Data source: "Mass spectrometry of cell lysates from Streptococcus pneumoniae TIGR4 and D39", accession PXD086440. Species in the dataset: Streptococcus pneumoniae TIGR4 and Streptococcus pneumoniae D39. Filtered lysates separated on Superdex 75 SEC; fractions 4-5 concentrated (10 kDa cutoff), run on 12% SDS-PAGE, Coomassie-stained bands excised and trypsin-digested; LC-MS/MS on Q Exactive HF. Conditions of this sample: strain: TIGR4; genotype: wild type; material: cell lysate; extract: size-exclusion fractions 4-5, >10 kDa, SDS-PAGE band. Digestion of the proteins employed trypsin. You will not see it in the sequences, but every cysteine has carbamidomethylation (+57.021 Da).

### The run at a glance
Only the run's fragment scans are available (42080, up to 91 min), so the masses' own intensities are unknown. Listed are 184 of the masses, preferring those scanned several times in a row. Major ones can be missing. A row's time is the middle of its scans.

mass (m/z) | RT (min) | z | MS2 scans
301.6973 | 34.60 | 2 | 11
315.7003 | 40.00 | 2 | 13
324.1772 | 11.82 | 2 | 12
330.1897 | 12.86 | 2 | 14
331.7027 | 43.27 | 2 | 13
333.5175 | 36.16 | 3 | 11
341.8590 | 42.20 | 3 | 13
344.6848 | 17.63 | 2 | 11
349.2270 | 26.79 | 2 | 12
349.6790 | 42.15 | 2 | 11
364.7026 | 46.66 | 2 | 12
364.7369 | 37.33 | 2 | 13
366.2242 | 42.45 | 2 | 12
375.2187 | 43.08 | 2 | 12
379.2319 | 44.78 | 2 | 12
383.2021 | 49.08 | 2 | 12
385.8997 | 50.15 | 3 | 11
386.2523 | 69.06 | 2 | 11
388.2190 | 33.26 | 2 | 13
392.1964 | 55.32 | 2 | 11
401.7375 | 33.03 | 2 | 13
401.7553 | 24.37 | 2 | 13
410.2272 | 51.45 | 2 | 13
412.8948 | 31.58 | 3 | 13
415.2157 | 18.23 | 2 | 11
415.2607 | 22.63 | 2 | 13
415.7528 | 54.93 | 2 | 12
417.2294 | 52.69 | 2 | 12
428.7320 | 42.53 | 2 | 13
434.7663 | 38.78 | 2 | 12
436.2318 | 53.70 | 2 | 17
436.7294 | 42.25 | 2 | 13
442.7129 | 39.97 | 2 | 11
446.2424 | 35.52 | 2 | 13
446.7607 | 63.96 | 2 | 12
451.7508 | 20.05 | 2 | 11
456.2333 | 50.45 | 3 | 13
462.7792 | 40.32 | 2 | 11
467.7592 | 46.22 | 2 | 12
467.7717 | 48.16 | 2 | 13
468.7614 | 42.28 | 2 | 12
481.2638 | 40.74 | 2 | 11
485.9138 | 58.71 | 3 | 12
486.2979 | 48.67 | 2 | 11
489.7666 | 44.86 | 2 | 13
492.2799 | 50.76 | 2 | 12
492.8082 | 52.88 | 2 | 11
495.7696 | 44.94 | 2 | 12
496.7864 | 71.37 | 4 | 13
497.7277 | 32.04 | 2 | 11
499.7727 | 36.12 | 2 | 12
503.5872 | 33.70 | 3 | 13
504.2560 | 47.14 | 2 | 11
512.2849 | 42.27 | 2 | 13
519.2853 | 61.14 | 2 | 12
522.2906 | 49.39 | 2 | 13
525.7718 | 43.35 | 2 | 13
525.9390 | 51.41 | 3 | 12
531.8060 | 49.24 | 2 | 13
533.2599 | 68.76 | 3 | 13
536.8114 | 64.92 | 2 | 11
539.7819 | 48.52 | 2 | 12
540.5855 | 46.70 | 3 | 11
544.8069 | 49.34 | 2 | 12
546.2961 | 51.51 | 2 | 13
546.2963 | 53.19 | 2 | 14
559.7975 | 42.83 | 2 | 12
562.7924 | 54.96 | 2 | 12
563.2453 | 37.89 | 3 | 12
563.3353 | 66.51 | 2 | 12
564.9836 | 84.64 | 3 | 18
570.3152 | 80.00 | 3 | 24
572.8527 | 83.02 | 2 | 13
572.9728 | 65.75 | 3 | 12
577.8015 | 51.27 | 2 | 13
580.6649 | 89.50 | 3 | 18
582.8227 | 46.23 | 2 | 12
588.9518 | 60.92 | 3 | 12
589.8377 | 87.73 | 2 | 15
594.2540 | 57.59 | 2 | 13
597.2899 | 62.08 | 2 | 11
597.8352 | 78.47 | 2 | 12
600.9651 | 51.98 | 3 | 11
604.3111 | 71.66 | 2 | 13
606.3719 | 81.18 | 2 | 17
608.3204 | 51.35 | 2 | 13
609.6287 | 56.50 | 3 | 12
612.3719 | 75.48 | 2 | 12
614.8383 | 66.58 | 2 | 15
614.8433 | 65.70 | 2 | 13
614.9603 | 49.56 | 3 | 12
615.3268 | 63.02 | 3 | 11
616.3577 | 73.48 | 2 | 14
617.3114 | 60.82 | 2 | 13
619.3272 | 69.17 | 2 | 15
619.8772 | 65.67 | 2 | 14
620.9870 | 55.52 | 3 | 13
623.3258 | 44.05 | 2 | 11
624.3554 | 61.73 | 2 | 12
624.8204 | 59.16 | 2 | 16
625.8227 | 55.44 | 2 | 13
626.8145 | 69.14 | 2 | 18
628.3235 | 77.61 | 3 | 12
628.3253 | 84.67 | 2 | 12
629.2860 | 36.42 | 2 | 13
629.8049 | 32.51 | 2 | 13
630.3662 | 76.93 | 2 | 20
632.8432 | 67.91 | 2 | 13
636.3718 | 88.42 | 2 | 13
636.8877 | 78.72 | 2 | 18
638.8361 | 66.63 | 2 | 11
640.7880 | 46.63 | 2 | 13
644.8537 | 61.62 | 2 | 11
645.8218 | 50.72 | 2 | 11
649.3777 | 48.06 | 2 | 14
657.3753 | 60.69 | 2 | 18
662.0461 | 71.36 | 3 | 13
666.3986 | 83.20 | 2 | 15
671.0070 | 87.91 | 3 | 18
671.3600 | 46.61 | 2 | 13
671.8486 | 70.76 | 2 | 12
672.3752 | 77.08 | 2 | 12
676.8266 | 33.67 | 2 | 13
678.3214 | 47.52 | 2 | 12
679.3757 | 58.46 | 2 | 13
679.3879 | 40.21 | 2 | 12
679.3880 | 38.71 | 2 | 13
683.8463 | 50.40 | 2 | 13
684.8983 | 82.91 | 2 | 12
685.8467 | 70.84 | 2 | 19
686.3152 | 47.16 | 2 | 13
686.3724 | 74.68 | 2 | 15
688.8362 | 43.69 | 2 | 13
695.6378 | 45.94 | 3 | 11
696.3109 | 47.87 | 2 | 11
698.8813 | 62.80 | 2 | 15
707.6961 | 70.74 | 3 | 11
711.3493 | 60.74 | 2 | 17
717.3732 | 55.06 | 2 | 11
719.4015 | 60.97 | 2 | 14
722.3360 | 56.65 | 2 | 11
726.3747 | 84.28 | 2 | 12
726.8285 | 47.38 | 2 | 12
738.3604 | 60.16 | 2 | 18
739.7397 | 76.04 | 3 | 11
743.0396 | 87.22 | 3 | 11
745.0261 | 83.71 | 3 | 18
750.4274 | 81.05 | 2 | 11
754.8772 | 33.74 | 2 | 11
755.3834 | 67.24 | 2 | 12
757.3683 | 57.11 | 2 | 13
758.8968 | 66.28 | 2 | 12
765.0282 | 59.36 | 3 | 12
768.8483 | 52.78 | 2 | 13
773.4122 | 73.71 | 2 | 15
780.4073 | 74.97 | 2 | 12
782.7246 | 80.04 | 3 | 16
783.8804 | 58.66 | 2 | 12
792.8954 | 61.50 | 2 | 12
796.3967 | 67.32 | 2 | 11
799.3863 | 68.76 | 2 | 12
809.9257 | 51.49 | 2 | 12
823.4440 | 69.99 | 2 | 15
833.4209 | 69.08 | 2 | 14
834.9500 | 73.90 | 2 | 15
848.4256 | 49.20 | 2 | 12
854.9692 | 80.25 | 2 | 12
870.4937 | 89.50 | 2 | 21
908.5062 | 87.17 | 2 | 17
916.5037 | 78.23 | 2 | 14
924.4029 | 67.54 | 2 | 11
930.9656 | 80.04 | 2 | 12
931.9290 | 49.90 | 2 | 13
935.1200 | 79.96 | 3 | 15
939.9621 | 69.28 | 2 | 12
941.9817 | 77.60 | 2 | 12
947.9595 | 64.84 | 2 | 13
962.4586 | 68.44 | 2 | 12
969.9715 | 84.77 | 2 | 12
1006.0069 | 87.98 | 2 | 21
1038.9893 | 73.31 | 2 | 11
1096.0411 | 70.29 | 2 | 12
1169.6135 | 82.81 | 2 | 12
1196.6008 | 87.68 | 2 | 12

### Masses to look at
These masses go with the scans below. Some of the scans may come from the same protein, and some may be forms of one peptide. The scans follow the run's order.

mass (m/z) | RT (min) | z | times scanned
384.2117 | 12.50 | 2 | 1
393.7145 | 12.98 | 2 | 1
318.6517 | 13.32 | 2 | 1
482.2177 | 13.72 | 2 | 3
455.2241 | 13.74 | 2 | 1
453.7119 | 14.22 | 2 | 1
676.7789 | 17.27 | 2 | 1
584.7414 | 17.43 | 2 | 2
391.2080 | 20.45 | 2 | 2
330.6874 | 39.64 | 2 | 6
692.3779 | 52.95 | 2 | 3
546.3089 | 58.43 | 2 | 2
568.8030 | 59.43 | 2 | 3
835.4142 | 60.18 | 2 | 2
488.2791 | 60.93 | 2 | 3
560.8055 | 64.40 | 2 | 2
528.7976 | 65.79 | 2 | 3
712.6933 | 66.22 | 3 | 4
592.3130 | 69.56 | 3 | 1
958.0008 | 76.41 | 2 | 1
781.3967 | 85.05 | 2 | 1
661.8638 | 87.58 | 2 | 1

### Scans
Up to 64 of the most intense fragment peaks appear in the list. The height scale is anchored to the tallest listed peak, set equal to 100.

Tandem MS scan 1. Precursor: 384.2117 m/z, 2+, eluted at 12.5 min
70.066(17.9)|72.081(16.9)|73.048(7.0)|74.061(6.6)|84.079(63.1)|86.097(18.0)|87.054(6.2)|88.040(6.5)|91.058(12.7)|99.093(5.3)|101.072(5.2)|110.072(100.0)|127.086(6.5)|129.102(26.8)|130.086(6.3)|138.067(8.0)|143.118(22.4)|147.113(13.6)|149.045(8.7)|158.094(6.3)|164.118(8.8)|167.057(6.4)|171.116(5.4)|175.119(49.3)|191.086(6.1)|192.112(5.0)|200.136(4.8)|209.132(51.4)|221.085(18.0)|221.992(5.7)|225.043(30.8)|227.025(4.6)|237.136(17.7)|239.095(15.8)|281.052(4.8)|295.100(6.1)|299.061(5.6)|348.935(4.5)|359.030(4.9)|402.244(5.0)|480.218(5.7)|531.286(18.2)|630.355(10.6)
Possible sequences:
* HQAGQVK 25%
Protein: Pneumococcal histidine triad protein D (SAMEA2783718_02250, A0AAJ5P6V7), if the peptide is right
Peak assignments: 147.113 = y1 +K, 630.355 = y6, 129.102 = y1-H2O, 130.086 = y1-NH3, 72.081 = imm V, 101.072 = imm Q, 110.072 = imm H

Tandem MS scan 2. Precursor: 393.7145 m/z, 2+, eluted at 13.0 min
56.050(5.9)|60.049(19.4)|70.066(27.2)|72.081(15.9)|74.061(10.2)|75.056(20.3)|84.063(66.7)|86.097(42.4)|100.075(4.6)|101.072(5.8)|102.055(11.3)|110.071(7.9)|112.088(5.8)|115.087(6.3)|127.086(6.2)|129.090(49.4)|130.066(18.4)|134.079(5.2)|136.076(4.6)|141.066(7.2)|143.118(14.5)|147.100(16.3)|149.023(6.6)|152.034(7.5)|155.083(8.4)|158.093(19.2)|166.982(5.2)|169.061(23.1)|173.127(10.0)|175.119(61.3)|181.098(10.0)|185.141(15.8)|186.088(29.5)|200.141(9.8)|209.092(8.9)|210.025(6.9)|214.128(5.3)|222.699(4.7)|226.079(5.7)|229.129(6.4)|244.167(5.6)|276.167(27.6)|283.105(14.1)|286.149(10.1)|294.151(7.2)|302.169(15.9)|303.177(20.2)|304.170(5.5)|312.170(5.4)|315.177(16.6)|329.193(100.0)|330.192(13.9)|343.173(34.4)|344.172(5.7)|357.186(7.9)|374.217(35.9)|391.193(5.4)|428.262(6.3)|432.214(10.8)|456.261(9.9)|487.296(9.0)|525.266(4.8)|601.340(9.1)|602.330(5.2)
Possible sequences:
* GQNIAGAR 99%
Protein: Penicillin-binding protein 1B (pbp1B, A0A0H2ZPW7)
Peak assignments: 175.119 = y1 +R, 303.177 = y3 +GA, 374.217 = y4 +A, 487.296 = y5 +I, 601.340 = y6 +N, 186.088 = b2 +GQ, 229.129 = y2-NH3, 286.149 = y3-NH3, 357.186 = y4-NH3, 169.061 = b2-NH3, 283.105 = b3-NH3, 158.093 = a2, 86.097 = imm L/I, 101.072 = imm Q, 112.088 = imm R-NH3

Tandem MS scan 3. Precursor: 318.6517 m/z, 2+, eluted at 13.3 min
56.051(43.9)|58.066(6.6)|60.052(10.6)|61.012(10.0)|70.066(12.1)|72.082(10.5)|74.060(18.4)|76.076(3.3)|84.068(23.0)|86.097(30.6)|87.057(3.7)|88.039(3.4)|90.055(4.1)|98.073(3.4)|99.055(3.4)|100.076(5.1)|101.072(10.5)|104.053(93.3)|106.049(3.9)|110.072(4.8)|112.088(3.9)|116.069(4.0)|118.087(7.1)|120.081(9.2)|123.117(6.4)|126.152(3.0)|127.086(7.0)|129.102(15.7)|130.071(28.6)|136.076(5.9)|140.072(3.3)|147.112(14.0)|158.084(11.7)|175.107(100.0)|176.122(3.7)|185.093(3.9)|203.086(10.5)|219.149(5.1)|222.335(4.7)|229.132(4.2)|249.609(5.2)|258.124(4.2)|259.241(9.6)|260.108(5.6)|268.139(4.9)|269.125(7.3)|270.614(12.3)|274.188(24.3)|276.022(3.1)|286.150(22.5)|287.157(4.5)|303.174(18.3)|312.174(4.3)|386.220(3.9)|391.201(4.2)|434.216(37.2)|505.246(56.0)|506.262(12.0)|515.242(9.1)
Possible sequences: not identified

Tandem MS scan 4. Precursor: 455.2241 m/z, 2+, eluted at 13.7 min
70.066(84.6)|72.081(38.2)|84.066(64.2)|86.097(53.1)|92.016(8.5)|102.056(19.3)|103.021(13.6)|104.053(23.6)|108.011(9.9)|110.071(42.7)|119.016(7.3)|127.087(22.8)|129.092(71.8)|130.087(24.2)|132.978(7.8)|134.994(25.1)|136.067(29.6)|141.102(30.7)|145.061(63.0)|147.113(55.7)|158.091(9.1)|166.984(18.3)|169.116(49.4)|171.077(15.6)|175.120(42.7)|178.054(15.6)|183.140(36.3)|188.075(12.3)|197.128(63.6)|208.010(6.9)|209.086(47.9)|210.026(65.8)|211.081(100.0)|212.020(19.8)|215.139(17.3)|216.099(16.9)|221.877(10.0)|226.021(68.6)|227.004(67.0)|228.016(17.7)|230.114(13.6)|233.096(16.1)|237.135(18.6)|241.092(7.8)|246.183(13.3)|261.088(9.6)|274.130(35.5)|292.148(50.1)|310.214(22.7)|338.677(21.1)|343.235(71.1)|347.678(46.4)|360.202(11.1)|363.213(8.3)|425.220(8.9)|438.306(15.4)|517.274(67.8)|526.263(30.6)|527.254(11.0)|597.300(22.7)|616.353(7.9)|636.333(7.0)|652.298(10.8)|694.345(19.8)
Possible sequences:
* SGAPATSYR 99%
Protein: Penicillin-binding protein 1B (pbp1B, A0A0H2ZPW7)
Peak assignments: 175.120 = y1 +R, 425.220 = y3 +SY, 526.263 = y4 +T, 597.300 = y5 +A, 694.345 = y6 +P, 347.678 = y6(2+), 145.061 = b2 +SG, 216.099 = b3 +A, 158.091 = y1-NH3, 338.677 = y6-H2O(2+), 70.066 = imm P

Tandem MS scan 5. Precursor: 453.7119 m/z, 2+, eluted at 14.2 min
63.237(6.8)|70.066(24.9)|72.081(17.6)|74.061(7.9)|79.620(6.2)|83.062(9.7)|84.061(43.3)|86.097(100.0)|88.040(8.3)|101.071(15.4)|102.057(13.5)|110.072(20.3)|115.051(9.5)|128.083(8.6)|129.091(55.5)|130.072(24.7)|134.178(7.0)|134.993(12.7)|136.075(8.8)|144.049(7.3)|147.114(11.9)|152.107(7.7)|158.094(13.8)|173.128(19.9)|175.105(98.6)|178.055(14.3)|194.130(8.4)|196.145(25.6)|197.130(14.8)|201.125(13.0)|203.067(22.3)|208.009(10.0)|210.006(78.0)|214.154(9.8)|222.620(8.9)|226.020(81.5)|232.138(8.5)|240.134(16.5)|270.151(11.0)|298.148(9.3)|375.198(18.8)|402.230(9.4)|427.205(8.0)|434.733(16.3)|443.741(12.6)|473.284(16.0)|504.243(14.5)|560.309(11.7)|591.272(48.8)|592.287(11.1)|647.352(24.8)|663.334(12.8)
Possible sequences:
* DSLSEAER 95%
Protein: Pneumococcal histidine triad protein D (SAMEA2783718_02250, A0AAJ5P6V7)
Peak assignments: 375.198 = y3 +AER, 504.243 = y4 +E, 591.272 = y5 +S, 203.067 = b2 +DS, 158.094 = y1-NH3, 88.040 = a1, 86.097 = imm L/I

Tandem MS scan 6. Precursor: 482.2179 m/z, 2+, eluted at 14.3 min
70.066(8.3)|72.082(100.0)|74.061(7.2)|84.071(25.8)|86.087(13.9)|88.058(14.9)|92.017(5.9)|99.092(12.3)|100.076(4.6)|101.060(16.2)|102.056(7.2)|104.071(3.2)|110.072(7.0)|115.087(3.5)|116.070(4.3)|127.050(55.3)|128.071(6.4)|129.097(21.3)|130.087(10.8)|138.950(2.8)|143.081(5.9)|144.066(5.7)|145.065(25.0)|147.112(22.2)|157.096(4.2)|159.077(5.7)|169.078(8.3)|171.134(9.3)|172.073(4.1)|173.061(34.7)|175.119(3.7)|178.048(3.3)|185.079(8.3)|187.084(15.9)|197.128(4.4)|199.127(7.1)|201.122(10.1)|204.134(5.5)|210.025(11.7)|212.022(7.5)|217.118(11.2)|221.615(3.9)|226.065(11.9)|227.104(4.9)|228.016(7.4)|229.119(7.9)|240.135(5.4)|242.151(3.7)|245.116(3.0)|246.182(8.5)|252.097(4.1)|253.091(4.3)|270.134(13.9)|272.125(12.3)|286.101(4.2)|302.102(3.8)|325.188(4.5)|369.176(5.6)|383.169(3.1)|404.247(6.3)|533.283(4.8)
Possible sequences: none found

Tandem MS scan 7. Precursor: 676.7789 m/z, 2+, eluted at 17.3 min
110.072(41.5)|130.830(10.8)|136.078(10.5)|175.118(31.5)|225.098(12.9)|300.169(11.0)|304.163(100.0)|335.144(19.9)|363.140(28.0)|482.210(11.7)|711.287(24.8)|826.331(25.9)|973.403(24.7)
Possible sequences:
* QNHFDYEDER 99%
Protein: ABC transporter, ATP-binding protein (SPD_2057, A0A0H2ZME2)
Peak assignments: 175.118 = y1 +R, 304.163 = y2 +E, 711.287 = y5 +YED, 826.331 = y6 +D, 973.403 = y7 +F, 225.098 = b2-H2O, 363.140 = b3-NH3, 110.072 = imm H, 136.078 = imm Y

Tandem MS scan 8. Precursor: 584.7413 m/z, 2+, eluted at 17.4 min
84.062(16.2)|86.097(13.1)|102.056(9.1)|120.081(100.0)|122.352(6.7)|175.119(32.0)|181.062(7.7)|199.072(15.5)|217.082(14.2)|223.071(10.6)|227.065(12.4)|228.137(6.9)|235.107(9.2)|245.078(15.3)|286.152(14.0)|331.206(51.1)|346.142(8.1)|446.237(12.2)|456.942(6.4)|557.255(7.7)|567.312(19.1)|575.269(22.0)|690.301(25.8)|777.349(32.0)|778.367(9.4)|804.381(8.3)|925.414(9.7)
Possible sequences:
* EDFSDEDGVR 99%
Protein: ABC transporter, ATP-binding protein (SPD_2057, A0A0H2ZME2)
Peak assignments: 175.119 = y1 +R, 331.206 = y3 +GV, 446.237 = y4 +D, 575.269 = y5 +E, 690.301 = y6 +D, 777.349 = y7 +S, 245.078 = b2 +ED, 227.065 = b2-H2O, 102.056 = a1, 217.082 = a2, 235.107 = internal-FS, 120.081 = imm F

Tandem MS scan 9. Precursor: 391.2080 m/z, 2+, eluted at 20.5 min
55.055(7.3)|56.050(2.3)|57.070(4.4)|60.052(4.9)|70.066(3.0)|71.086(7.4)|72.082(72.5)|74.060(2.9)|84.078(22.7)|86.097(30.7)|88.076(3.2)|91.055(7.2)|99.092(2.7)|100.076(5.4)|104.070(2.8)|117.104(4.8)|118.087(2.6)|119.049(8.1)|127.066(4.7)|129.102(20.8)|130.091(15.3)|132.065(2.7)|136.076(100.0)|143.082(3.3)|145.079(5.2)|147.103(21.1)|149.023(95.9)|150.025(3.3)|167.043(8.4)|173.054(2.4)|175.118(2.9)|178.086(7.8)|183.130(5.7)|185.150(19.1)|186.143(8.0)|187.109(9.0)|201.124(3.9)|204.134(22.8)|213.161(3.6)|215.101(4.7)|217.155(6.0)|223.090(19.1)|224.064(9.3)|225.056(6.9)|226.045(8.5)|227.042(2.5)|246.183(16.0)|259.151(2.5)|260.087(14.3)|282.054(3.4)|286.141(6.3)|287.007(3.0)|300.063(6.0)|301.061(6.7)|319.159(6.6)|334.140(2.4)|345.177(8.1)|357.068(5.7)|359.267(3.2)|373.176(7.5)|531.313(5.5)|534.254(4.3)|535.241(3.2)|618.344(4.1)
Possible sequences:
* YSGDIVK 30%
Protein: Inosine-5'-monophosphate dehydrogenase (guaB, A0A0H2ZNT2), if the peptide is right
Peak assignments: 246.183 = y2 +VK, 359.267 = y3 +I, 531.313 = y5 +GD, 618.344 = y6 +S, 129.102 = y1-H2O, 260.087 = internal-SGD, 286.141 = internal-GDI, 72.082 = imm V, 86.097 = imm L/I, 136.076 = imm Y

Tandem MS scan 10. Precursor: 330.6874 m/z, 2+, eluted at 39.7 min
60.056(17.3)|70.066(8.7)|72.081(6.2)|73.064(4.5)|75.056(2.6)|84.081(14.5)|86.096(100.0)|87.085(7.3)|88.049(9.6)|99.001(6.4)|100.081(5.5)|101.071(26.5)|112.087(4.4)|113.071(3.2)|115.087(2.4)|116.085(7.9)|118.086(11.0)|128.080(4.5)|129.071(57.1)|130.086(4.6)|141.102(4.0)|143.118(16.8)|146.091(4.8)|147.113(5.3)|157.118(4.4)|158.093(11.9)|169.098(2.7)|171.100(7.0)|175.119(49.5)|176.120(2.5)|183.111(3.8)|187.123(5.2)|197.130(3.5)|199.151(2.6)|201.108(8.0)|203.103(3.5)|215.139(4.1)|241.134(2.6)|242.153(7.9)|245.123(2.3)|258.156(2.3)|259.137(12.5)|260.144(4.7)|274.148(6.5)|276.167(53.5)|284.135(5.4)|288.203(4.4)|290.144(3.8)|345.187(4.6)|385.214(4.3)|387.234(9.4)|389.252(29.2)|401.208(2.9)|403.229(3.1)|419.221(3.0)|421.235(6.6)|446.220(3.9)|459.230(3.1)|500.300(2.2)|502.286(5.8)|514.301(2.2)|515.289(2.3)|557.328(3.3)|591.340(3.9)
Possible sequences: unknown

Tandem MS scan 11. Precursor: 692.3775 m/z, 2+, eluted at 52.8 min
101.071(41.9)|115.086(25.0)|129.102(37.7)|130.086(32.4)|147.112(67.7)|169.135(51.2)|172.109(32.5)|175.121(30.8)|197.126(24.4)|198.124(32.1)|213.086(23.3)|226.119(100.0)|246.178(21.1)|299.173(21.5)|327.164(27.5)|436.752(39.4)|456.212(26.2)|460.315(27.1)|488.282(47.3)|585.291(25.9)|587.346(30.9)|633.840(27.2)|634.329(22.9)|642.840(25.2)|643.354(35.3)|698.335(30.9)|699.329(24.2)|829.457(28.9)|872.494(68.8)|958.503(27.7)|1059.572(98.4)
Possible sequences:
* VPQTEELVNQVK 99%
Protein: Penicillin-binding protein 1B (pbp1B, A0A0H2ZPW7)
Peak assignments: 147.112 = y1 +K, 246.178 = y2 +V, 488.282 = y4 +NQ, 587.346 = y5 +V, 829.457 = y7 +EL, 958.503 = y8 +E, 1059.572 = y9 +T, 642.840 = y11(2+) +PQ, 197.126 = b2 +VP, 129.102 = y1-H2O, 130.086 = y1-NH3, 633.840 = y11-H2O(2+), 634.329 = y11-NH3(2+), 169.135 = a2, 226.119 = internal-PQ, 327.164 = internal-PQT, 698.335 = internal-PQTEEL, 101.071 = imm Q

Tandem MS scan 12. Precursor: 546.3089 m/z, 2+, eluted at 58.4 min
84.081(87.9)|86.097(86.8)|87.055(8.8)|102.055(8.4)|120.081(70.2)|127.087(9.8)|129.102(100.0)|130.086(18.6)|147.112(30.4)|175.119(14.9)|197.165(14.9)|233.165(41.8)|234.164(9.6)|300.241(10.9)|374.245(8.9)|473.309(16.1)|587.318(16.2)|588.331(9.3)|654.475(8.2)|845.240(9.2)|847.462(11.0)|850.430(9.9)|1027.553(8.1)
Possible sequences:
* KLFDDVNIK 99%
Protein: ABC transporter, ATP-binding protein (SPD_2057, A0A0H2ZME2)
Peak assignments: 147.112 = y1 +K, 374.245 = y3 +NI, 473.309 = y4 +V, 588.331 = y5 +D, 850.430 = y7 +FD, 129.102 = y1-H2O, 130.086 = y1-NH3, 84.081 = imm K-NH3, 86.097 = imm L/I, 87.055 = imm N, 120.081 = imm F

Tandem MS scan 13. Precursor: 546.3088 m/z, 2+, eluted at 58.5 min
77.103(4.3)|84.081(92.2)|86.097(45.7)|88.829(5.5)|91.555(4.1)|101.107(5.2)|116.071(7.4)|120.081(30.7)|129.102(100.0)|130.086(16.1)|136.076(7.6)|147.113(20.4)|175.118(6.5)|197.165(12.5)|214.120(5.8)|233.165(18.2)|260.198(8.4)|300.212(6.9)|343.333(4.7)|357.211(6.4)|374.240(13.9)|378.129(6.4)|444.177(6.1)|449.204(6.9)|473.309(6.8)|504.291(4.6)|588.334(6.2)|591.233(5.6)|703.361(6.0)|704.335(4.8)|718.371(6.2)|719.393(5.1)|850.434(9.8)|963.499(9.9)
The same precursor as scan 12 and at about the same time. Shared peaks include that scan's y1, y3, y4, y5 and y7.
Possible sequences:
* KLFDDVNIK 99%
Protein: ABC transporter, ATP-binding protein (SPD_2057, A0A0H2ZME2)
Peak assignments: 147.113 = y1 +K, 260.198 = y2 +I, 374.240 = y3 +N, 473.309 = y4 +V, 588.334 = y5 +D, 703.361 = y6 +D, 850.434 = y7 +F, 963.499 = y8 +L, 504.291 = b4, 718.371 = b6 +DV, 129.102 = y1-H2O, 130.086 = y1-NH3, 357.211 = y3-NH3, 101.107 = a1, 378.129 = internal-FDD, 84.081 = imm K-NH3, 86.097 = imm L/I, 120.081 = imm F

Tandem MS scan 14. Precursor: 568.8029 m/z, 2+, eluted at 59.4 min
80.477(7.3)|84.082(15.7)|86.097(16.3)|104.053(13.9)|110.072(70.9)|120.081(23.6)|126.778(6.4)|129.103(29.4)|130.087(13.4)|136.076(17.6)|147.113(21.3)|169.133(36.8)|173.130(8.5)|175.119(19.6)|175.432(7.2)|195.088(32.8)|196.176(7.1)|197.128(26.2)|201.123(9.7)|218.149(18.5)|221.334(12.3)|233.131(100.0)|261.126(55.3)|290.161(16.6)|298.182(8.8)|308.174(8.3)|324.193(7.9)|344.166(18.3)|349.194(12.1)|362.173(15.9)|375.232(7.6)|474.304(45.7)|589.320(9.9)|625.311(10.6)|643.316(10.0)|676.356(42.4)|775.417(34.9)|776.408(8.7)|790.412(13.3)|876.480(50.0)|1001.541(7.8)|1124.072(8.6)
Possible sequences:
* M[Oxidation]LTVSDVSLR 99%
Protein: ABC transporter, ATP-binding protein (SPD_2057, A0A0H2ZME2)
Peak assignments: 175.119 = y1 +R, 375.232 = y3 +SL, 474.304 = y4 +V, 589.320 = y5 +D, 676.356 = y6 +S, 775.417 = y7 +V, 876.480 = y8 +T, 261.126 = b2 +M[Oxidation]L, 362.173 = b3 +T, 197.128 = b2-CH4SO, 344.166 = b3-H2O, 233.131 = a2, 173.130 = internal-TV-CO, 201.123 = internal-TV, 86.097 = imm L/I, 104.053 = imm M

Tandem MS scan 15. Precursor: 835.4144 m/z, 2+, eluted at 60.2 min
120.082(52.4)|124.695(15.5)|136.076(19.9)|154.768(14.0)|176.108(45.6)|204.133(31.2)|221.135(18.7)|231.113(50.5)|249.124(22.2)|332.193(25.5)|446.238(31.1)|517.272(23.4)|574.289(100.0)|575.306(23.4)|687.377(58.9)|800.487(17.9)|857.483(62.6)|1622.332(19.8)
Possible sequences:
* FTEGNTYGLIGANGAGK 99%
Protein: ABC transporter, ATP-binding protein (SPD_2057, A0A0H2ZME2)
Peak assignments: 204.133 = y2 +GK, 332.193 = y4 +GA, 446.238 = y5 +N, 517.272 = y6 +A, 574.289 = y7 +G, 687.377 = y8 +I, 857.483 = y10 +GL, 249.124 = b2 +FT, 231.113 = b2-H2O, 120.082 = imm F, 136.076 = imm Y

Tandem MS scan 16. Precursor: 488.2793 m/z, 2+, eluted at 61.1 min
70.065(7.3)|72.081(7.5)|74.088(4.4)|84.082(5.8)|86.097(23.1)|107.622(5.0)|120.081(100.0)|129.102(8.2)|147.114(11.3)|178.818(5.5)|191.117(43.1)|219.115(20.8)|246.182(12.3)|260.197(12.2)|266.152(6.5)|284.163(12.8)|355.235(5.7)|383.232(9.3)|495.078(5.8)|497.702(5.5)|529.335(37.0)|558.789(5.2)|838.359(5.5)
Possible sequences:
* FALDPSVVK 99%
Protein: Penicillin-binding protein 1B (pbp1B, A0A0H2ZPW7)
Peak assignments: 147.114 = y1 +K, 246.182 = y2 +V, 529.335 = y5 +PSV, 219.115 = b2 +FA, 129.102 = y1-H2O, 191.117 = a2, 266.152 = internal-PSV-H2O, 284.163 = internal-PSV, 383.232 = internal-PSVV, 70.065 = imm P, 72.081 = imm V, 84.082 = imm K-NH3, 86.097 = imm L/I, 120.081 = imm F

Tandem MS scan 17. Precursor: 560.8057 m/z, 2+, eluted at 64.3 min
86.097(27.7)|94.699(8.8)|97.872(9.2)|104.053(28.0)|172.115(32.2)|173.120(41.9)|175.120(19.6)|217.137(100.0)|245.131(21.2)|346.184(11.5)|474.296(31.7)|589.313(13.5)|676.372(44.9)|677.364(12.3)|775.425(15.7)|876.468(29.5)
Against scan 14, the neutral mass is about 15.99 Da lighter. Recurring here: that scan's y1, y4, y6, y7 and y8. Moved by the same mass: scan 14's b2 to 245.131, b3 to 346.184.
Possible sequences:
* MLTVSDVSLR 99%
Protein: ABC transporter, ATP-binding protein (SPD_2057, A0A0H2ZME2)
Peak assignments: 175.120 = y1 +R, 474.296 = y4 +VSL, 676.372 = y6 +SD, 775.425 = y7 +V, 876.468 = y8 +T, 245.131 = b2 +ML, 346.184 = b3 +T, 217.137 = a2, 86.097 = imm L/I, 104.053 = imm M

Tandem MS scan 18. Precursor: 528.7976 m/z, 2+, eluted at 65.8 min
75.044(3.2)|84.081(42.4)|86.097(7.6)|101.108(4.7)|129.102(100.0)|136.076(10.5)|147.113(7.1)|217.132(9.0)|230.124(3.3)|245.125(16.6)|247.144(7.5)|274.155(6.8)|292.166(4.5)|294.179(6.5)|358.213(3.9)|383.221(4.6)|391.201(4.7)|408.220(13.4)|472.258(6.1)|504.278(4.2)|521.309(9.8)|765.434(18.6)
Possible sequences:
* KYPFINFK 99%
Protein: ABC transporter, ATP-binding protein (SPD_2057, A0A0H2ZME2)
Peak assignments: 147.113 = y1 +K, 294.179 = y2 +F, 408.220 = y3 +N, 521.309 = y4 +I, 765.434 = y6 +PF, 383.221 = y6(2+), 292.166 = b2 +KY, 129.102 = y1-H2O, 391.201 = y3-NH3, 504.278 = y4-NH3, 274.155 = b2-H2O, 101.108 = a1, 358.213 = internal-PFI, 472.258 = internal-PFIN, 84.081 = imm K-NH3, 86.097 = imm L/I, 136.076 = imm Y

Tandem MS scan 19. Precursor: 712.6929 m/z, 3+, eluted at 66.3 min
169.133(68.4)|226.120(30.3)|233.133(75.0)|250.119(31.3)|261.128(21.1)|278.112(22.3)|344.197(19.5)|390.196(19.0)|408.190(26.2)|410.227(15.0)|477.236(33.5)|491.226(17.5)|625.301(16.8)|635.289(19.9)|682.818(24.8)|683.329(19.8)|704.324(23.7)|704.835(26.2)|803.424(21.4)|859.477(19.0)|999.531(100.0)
Possible sequences:
* M[Oxidation]LFSGDEVNKPVNVLSGGEK 90%
Protein: ABC transporter, ATP-binding protein (SPD_2057, A0A0H2ZME2)
Peak assignments: 390.196 = y4, 477.236 = y5 +S, 803.424 = y8 +NVL, 999.531 = y10 +PV, 261.128 = b2 +M[Oxidation]L, 408.190 = b3 +F, 344.197 = b3-CH4SO, 233.133 = a2

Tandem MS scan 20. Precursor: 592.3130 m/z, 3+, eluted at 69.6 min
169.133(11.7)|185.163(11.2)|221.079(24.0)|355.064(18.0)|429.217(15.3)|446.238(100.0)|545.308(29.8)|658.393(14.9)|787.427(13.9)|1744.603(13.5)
Possible sequences:
* M[Oxidation]LDKIELEEIVPSSR 90%
Protein: ABC transporter, ATP-binding protein (SPD_2057, A0A0H2ZME2)
Peak assignments: 446.238 = y4, 545.308 = y5 +V, 658.393 = y6 +I, 787.427 = y7 +E, 429.217 = y4-NH3

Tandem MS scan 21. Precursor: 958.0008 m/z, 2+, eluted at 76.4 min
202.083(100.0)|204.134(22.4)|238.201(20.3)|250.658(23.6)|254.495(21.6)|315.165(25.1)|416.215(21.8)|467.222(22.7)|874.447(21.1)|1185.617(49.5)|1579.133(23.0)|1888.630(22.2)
Possible sequences:
* SNLTSLNPTLANADWIGK 90%
Protein: Penicillin-binding protein 1B (pbp1B, A0A0H2ZPW7)
Peak assignments: 204.134 = y2 +GK, 874.447 = y8, 1185.617 = y11 +PTL, 202.083 = b2 +SN, 315.165 = b3 +L, 416.215 = b4 +T

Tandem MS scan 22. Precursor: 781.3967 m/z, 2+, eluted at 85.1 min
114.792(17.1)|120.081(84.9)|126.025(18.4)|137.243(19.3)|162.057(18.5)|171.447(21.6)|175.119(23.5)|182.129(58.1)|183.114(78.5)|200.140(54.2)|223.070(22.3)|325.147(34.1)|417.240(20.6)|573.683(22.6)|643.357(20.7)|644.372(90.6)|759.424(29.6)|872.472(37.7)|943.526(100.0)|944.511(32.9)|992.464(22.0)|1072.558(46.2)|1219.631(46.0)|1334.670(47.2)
Possible sequences:
* QVDFEALDNLLER 99%
Protein: Pneumococcal histidine triad protein D (SAMEA2783718_02250, A0AAJ5P6V7)
Peak assignments: 175.119 = y1 +R, 417.240 = y3 +LE, 644.372 = y5 +NL, 872.472 = y7 +LD, 943.526 = y8 +A, 1072.558 = y9 +E, 1219.631 = y10 +F, 1334.670 = y11 +D, 325.147 = b3-H2O, 200.140 = a2, 120.081 = imm F

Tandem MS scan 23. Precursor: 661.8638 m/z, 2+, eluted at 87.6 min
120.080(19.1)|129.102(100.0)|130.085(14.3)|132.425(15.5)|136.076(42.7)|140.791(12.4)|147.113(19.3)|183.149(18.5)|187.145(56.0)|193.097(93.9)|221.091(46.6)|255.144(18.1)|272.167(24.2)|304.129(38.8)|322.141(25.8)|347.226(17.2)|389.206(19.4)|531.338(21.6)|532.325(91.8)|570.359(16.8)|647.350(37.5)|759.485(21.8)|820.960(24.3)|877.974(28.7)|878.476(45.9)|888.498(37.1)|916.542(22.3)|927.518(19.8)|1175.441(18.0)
Possible sequences:
* GYTLEDLLATVK 90%
Protein: Pneumococcal histidine triad protein D (SAMEA2783718_02250, A0AAJ5P6V7)
Peak assignments: 147.113 = y1 +K, 347.226 = y3 +TV, 888.498 = y8, 221.091 = b2 +GY, 322.141 = b3 +T, 129.102 = y1-H2O, 130.085 = y1-NH3, 304.129 = b3-H2O, 193.097 = a2, 136.076 = imm Y

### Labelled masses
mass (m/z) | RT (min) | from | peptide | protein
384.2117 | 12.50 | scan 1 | HQAGQVK (only a guess) | Pneumococcal histidine triad protein D (A0AAJ5P6V7), if the peptide is right
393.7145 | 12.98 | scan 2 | GQNIAGAR | pbp1B
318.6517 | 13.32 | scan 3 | unknown | -
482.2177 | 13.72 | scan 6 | unknown | -
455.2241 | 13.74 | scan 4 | SGAPATSYR | pbp1B
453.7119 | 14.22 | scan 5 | DSLSEAER | Pneumococcal histidine triad protein D (A0AAJ5P6V7)
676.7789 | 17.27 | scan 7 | QNHFDYEDER | ABC transporter, ATP-binding protein (A0A0H2ZME2)
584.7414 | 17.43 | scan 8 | EDFSDEDGVR | ABC transporter, ATP-binding protein (A0A0H2ZME2)
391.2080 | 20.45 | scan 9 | YSGDIVK (only a guess) | guaB, if the peptide is right
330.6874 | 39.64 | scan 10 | unknown | -
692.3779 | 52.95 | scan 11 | VPQTEELVNQVK | pbp1B
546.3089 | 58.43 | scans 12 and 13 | KLFDDVNIK | ABC transporter, ATP-binding protein (A0A0H2ZME2)
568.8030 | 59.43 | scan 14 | M[Oxidation]LTVSDVSLR | ABC transporter, ATP-binding protein (A0A0H2ZME2)
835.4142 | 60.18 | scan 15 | FTEGNTYGLIGANGAGK | ABC transporter, ATP-binding protein (A0A0H2ZME2)
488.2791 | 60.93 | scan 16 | FALDPSVVK | pbp1B
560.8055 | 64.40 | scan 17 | MLTVSDVSLR | ABC transporter, ATP-binding protein (A0A0H2ZME2)
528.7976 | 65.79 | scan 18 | KYPFINFK | ABC transporter, ATP-binding protein (A0A0H2ZME2)
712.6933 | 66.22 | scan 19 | M[Oxidation]LFSGDEVNKPVNVLSGGEK | ABC transporter, ATP-binding protein (A0A0H2ZME2)
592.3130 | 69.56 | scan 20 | M[Oxidation]LDKIELEEIVPSSR | ABC transporter, ATP-binding protein (A0A0H2ZME2)
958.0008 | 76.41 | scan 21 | SNLTSLNPTLANADWIGK | pbp1B
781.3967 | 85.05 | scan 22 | QVDFEALDNLLER | Pneumococcal histidine triad protein D (A0AAJ5P6V7)
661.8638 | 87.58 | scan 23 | GYTLEDLLATVK | Pneumococcal histidine triad protein D (A0AAJ5P6V7)

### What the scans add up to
- Scans 2, 4, 11, 16 and 21: 5 peptides of Penicillin-binding protein 1B (pbp1B, A0A0H2ZPW7). These scans cover residues 89-100, 234-241, 634-651, 717-725 and 761-769 of its 821 residues.
- Scans 5, 22 and 23: 3 peptides of Pneumococcal histidine triad protein D (SAMEA2783718_02250, A0AAJ5P6V7). These scans cover residues 467-479, 565-572 and 661-672 of its 822 residues. Scan 1 may belong here too.
- Scans 7, 8, 12, 13, 14, 15, 17, 18, 19 and 20: 8 peptides of ABC transporter, ATP-binding protein (SPD_2057, A0A0H2ZME2). These scans cover residues 1-10, 15-40, 71-80, 106-115, 288-310 and 425-444 of its 540 residues.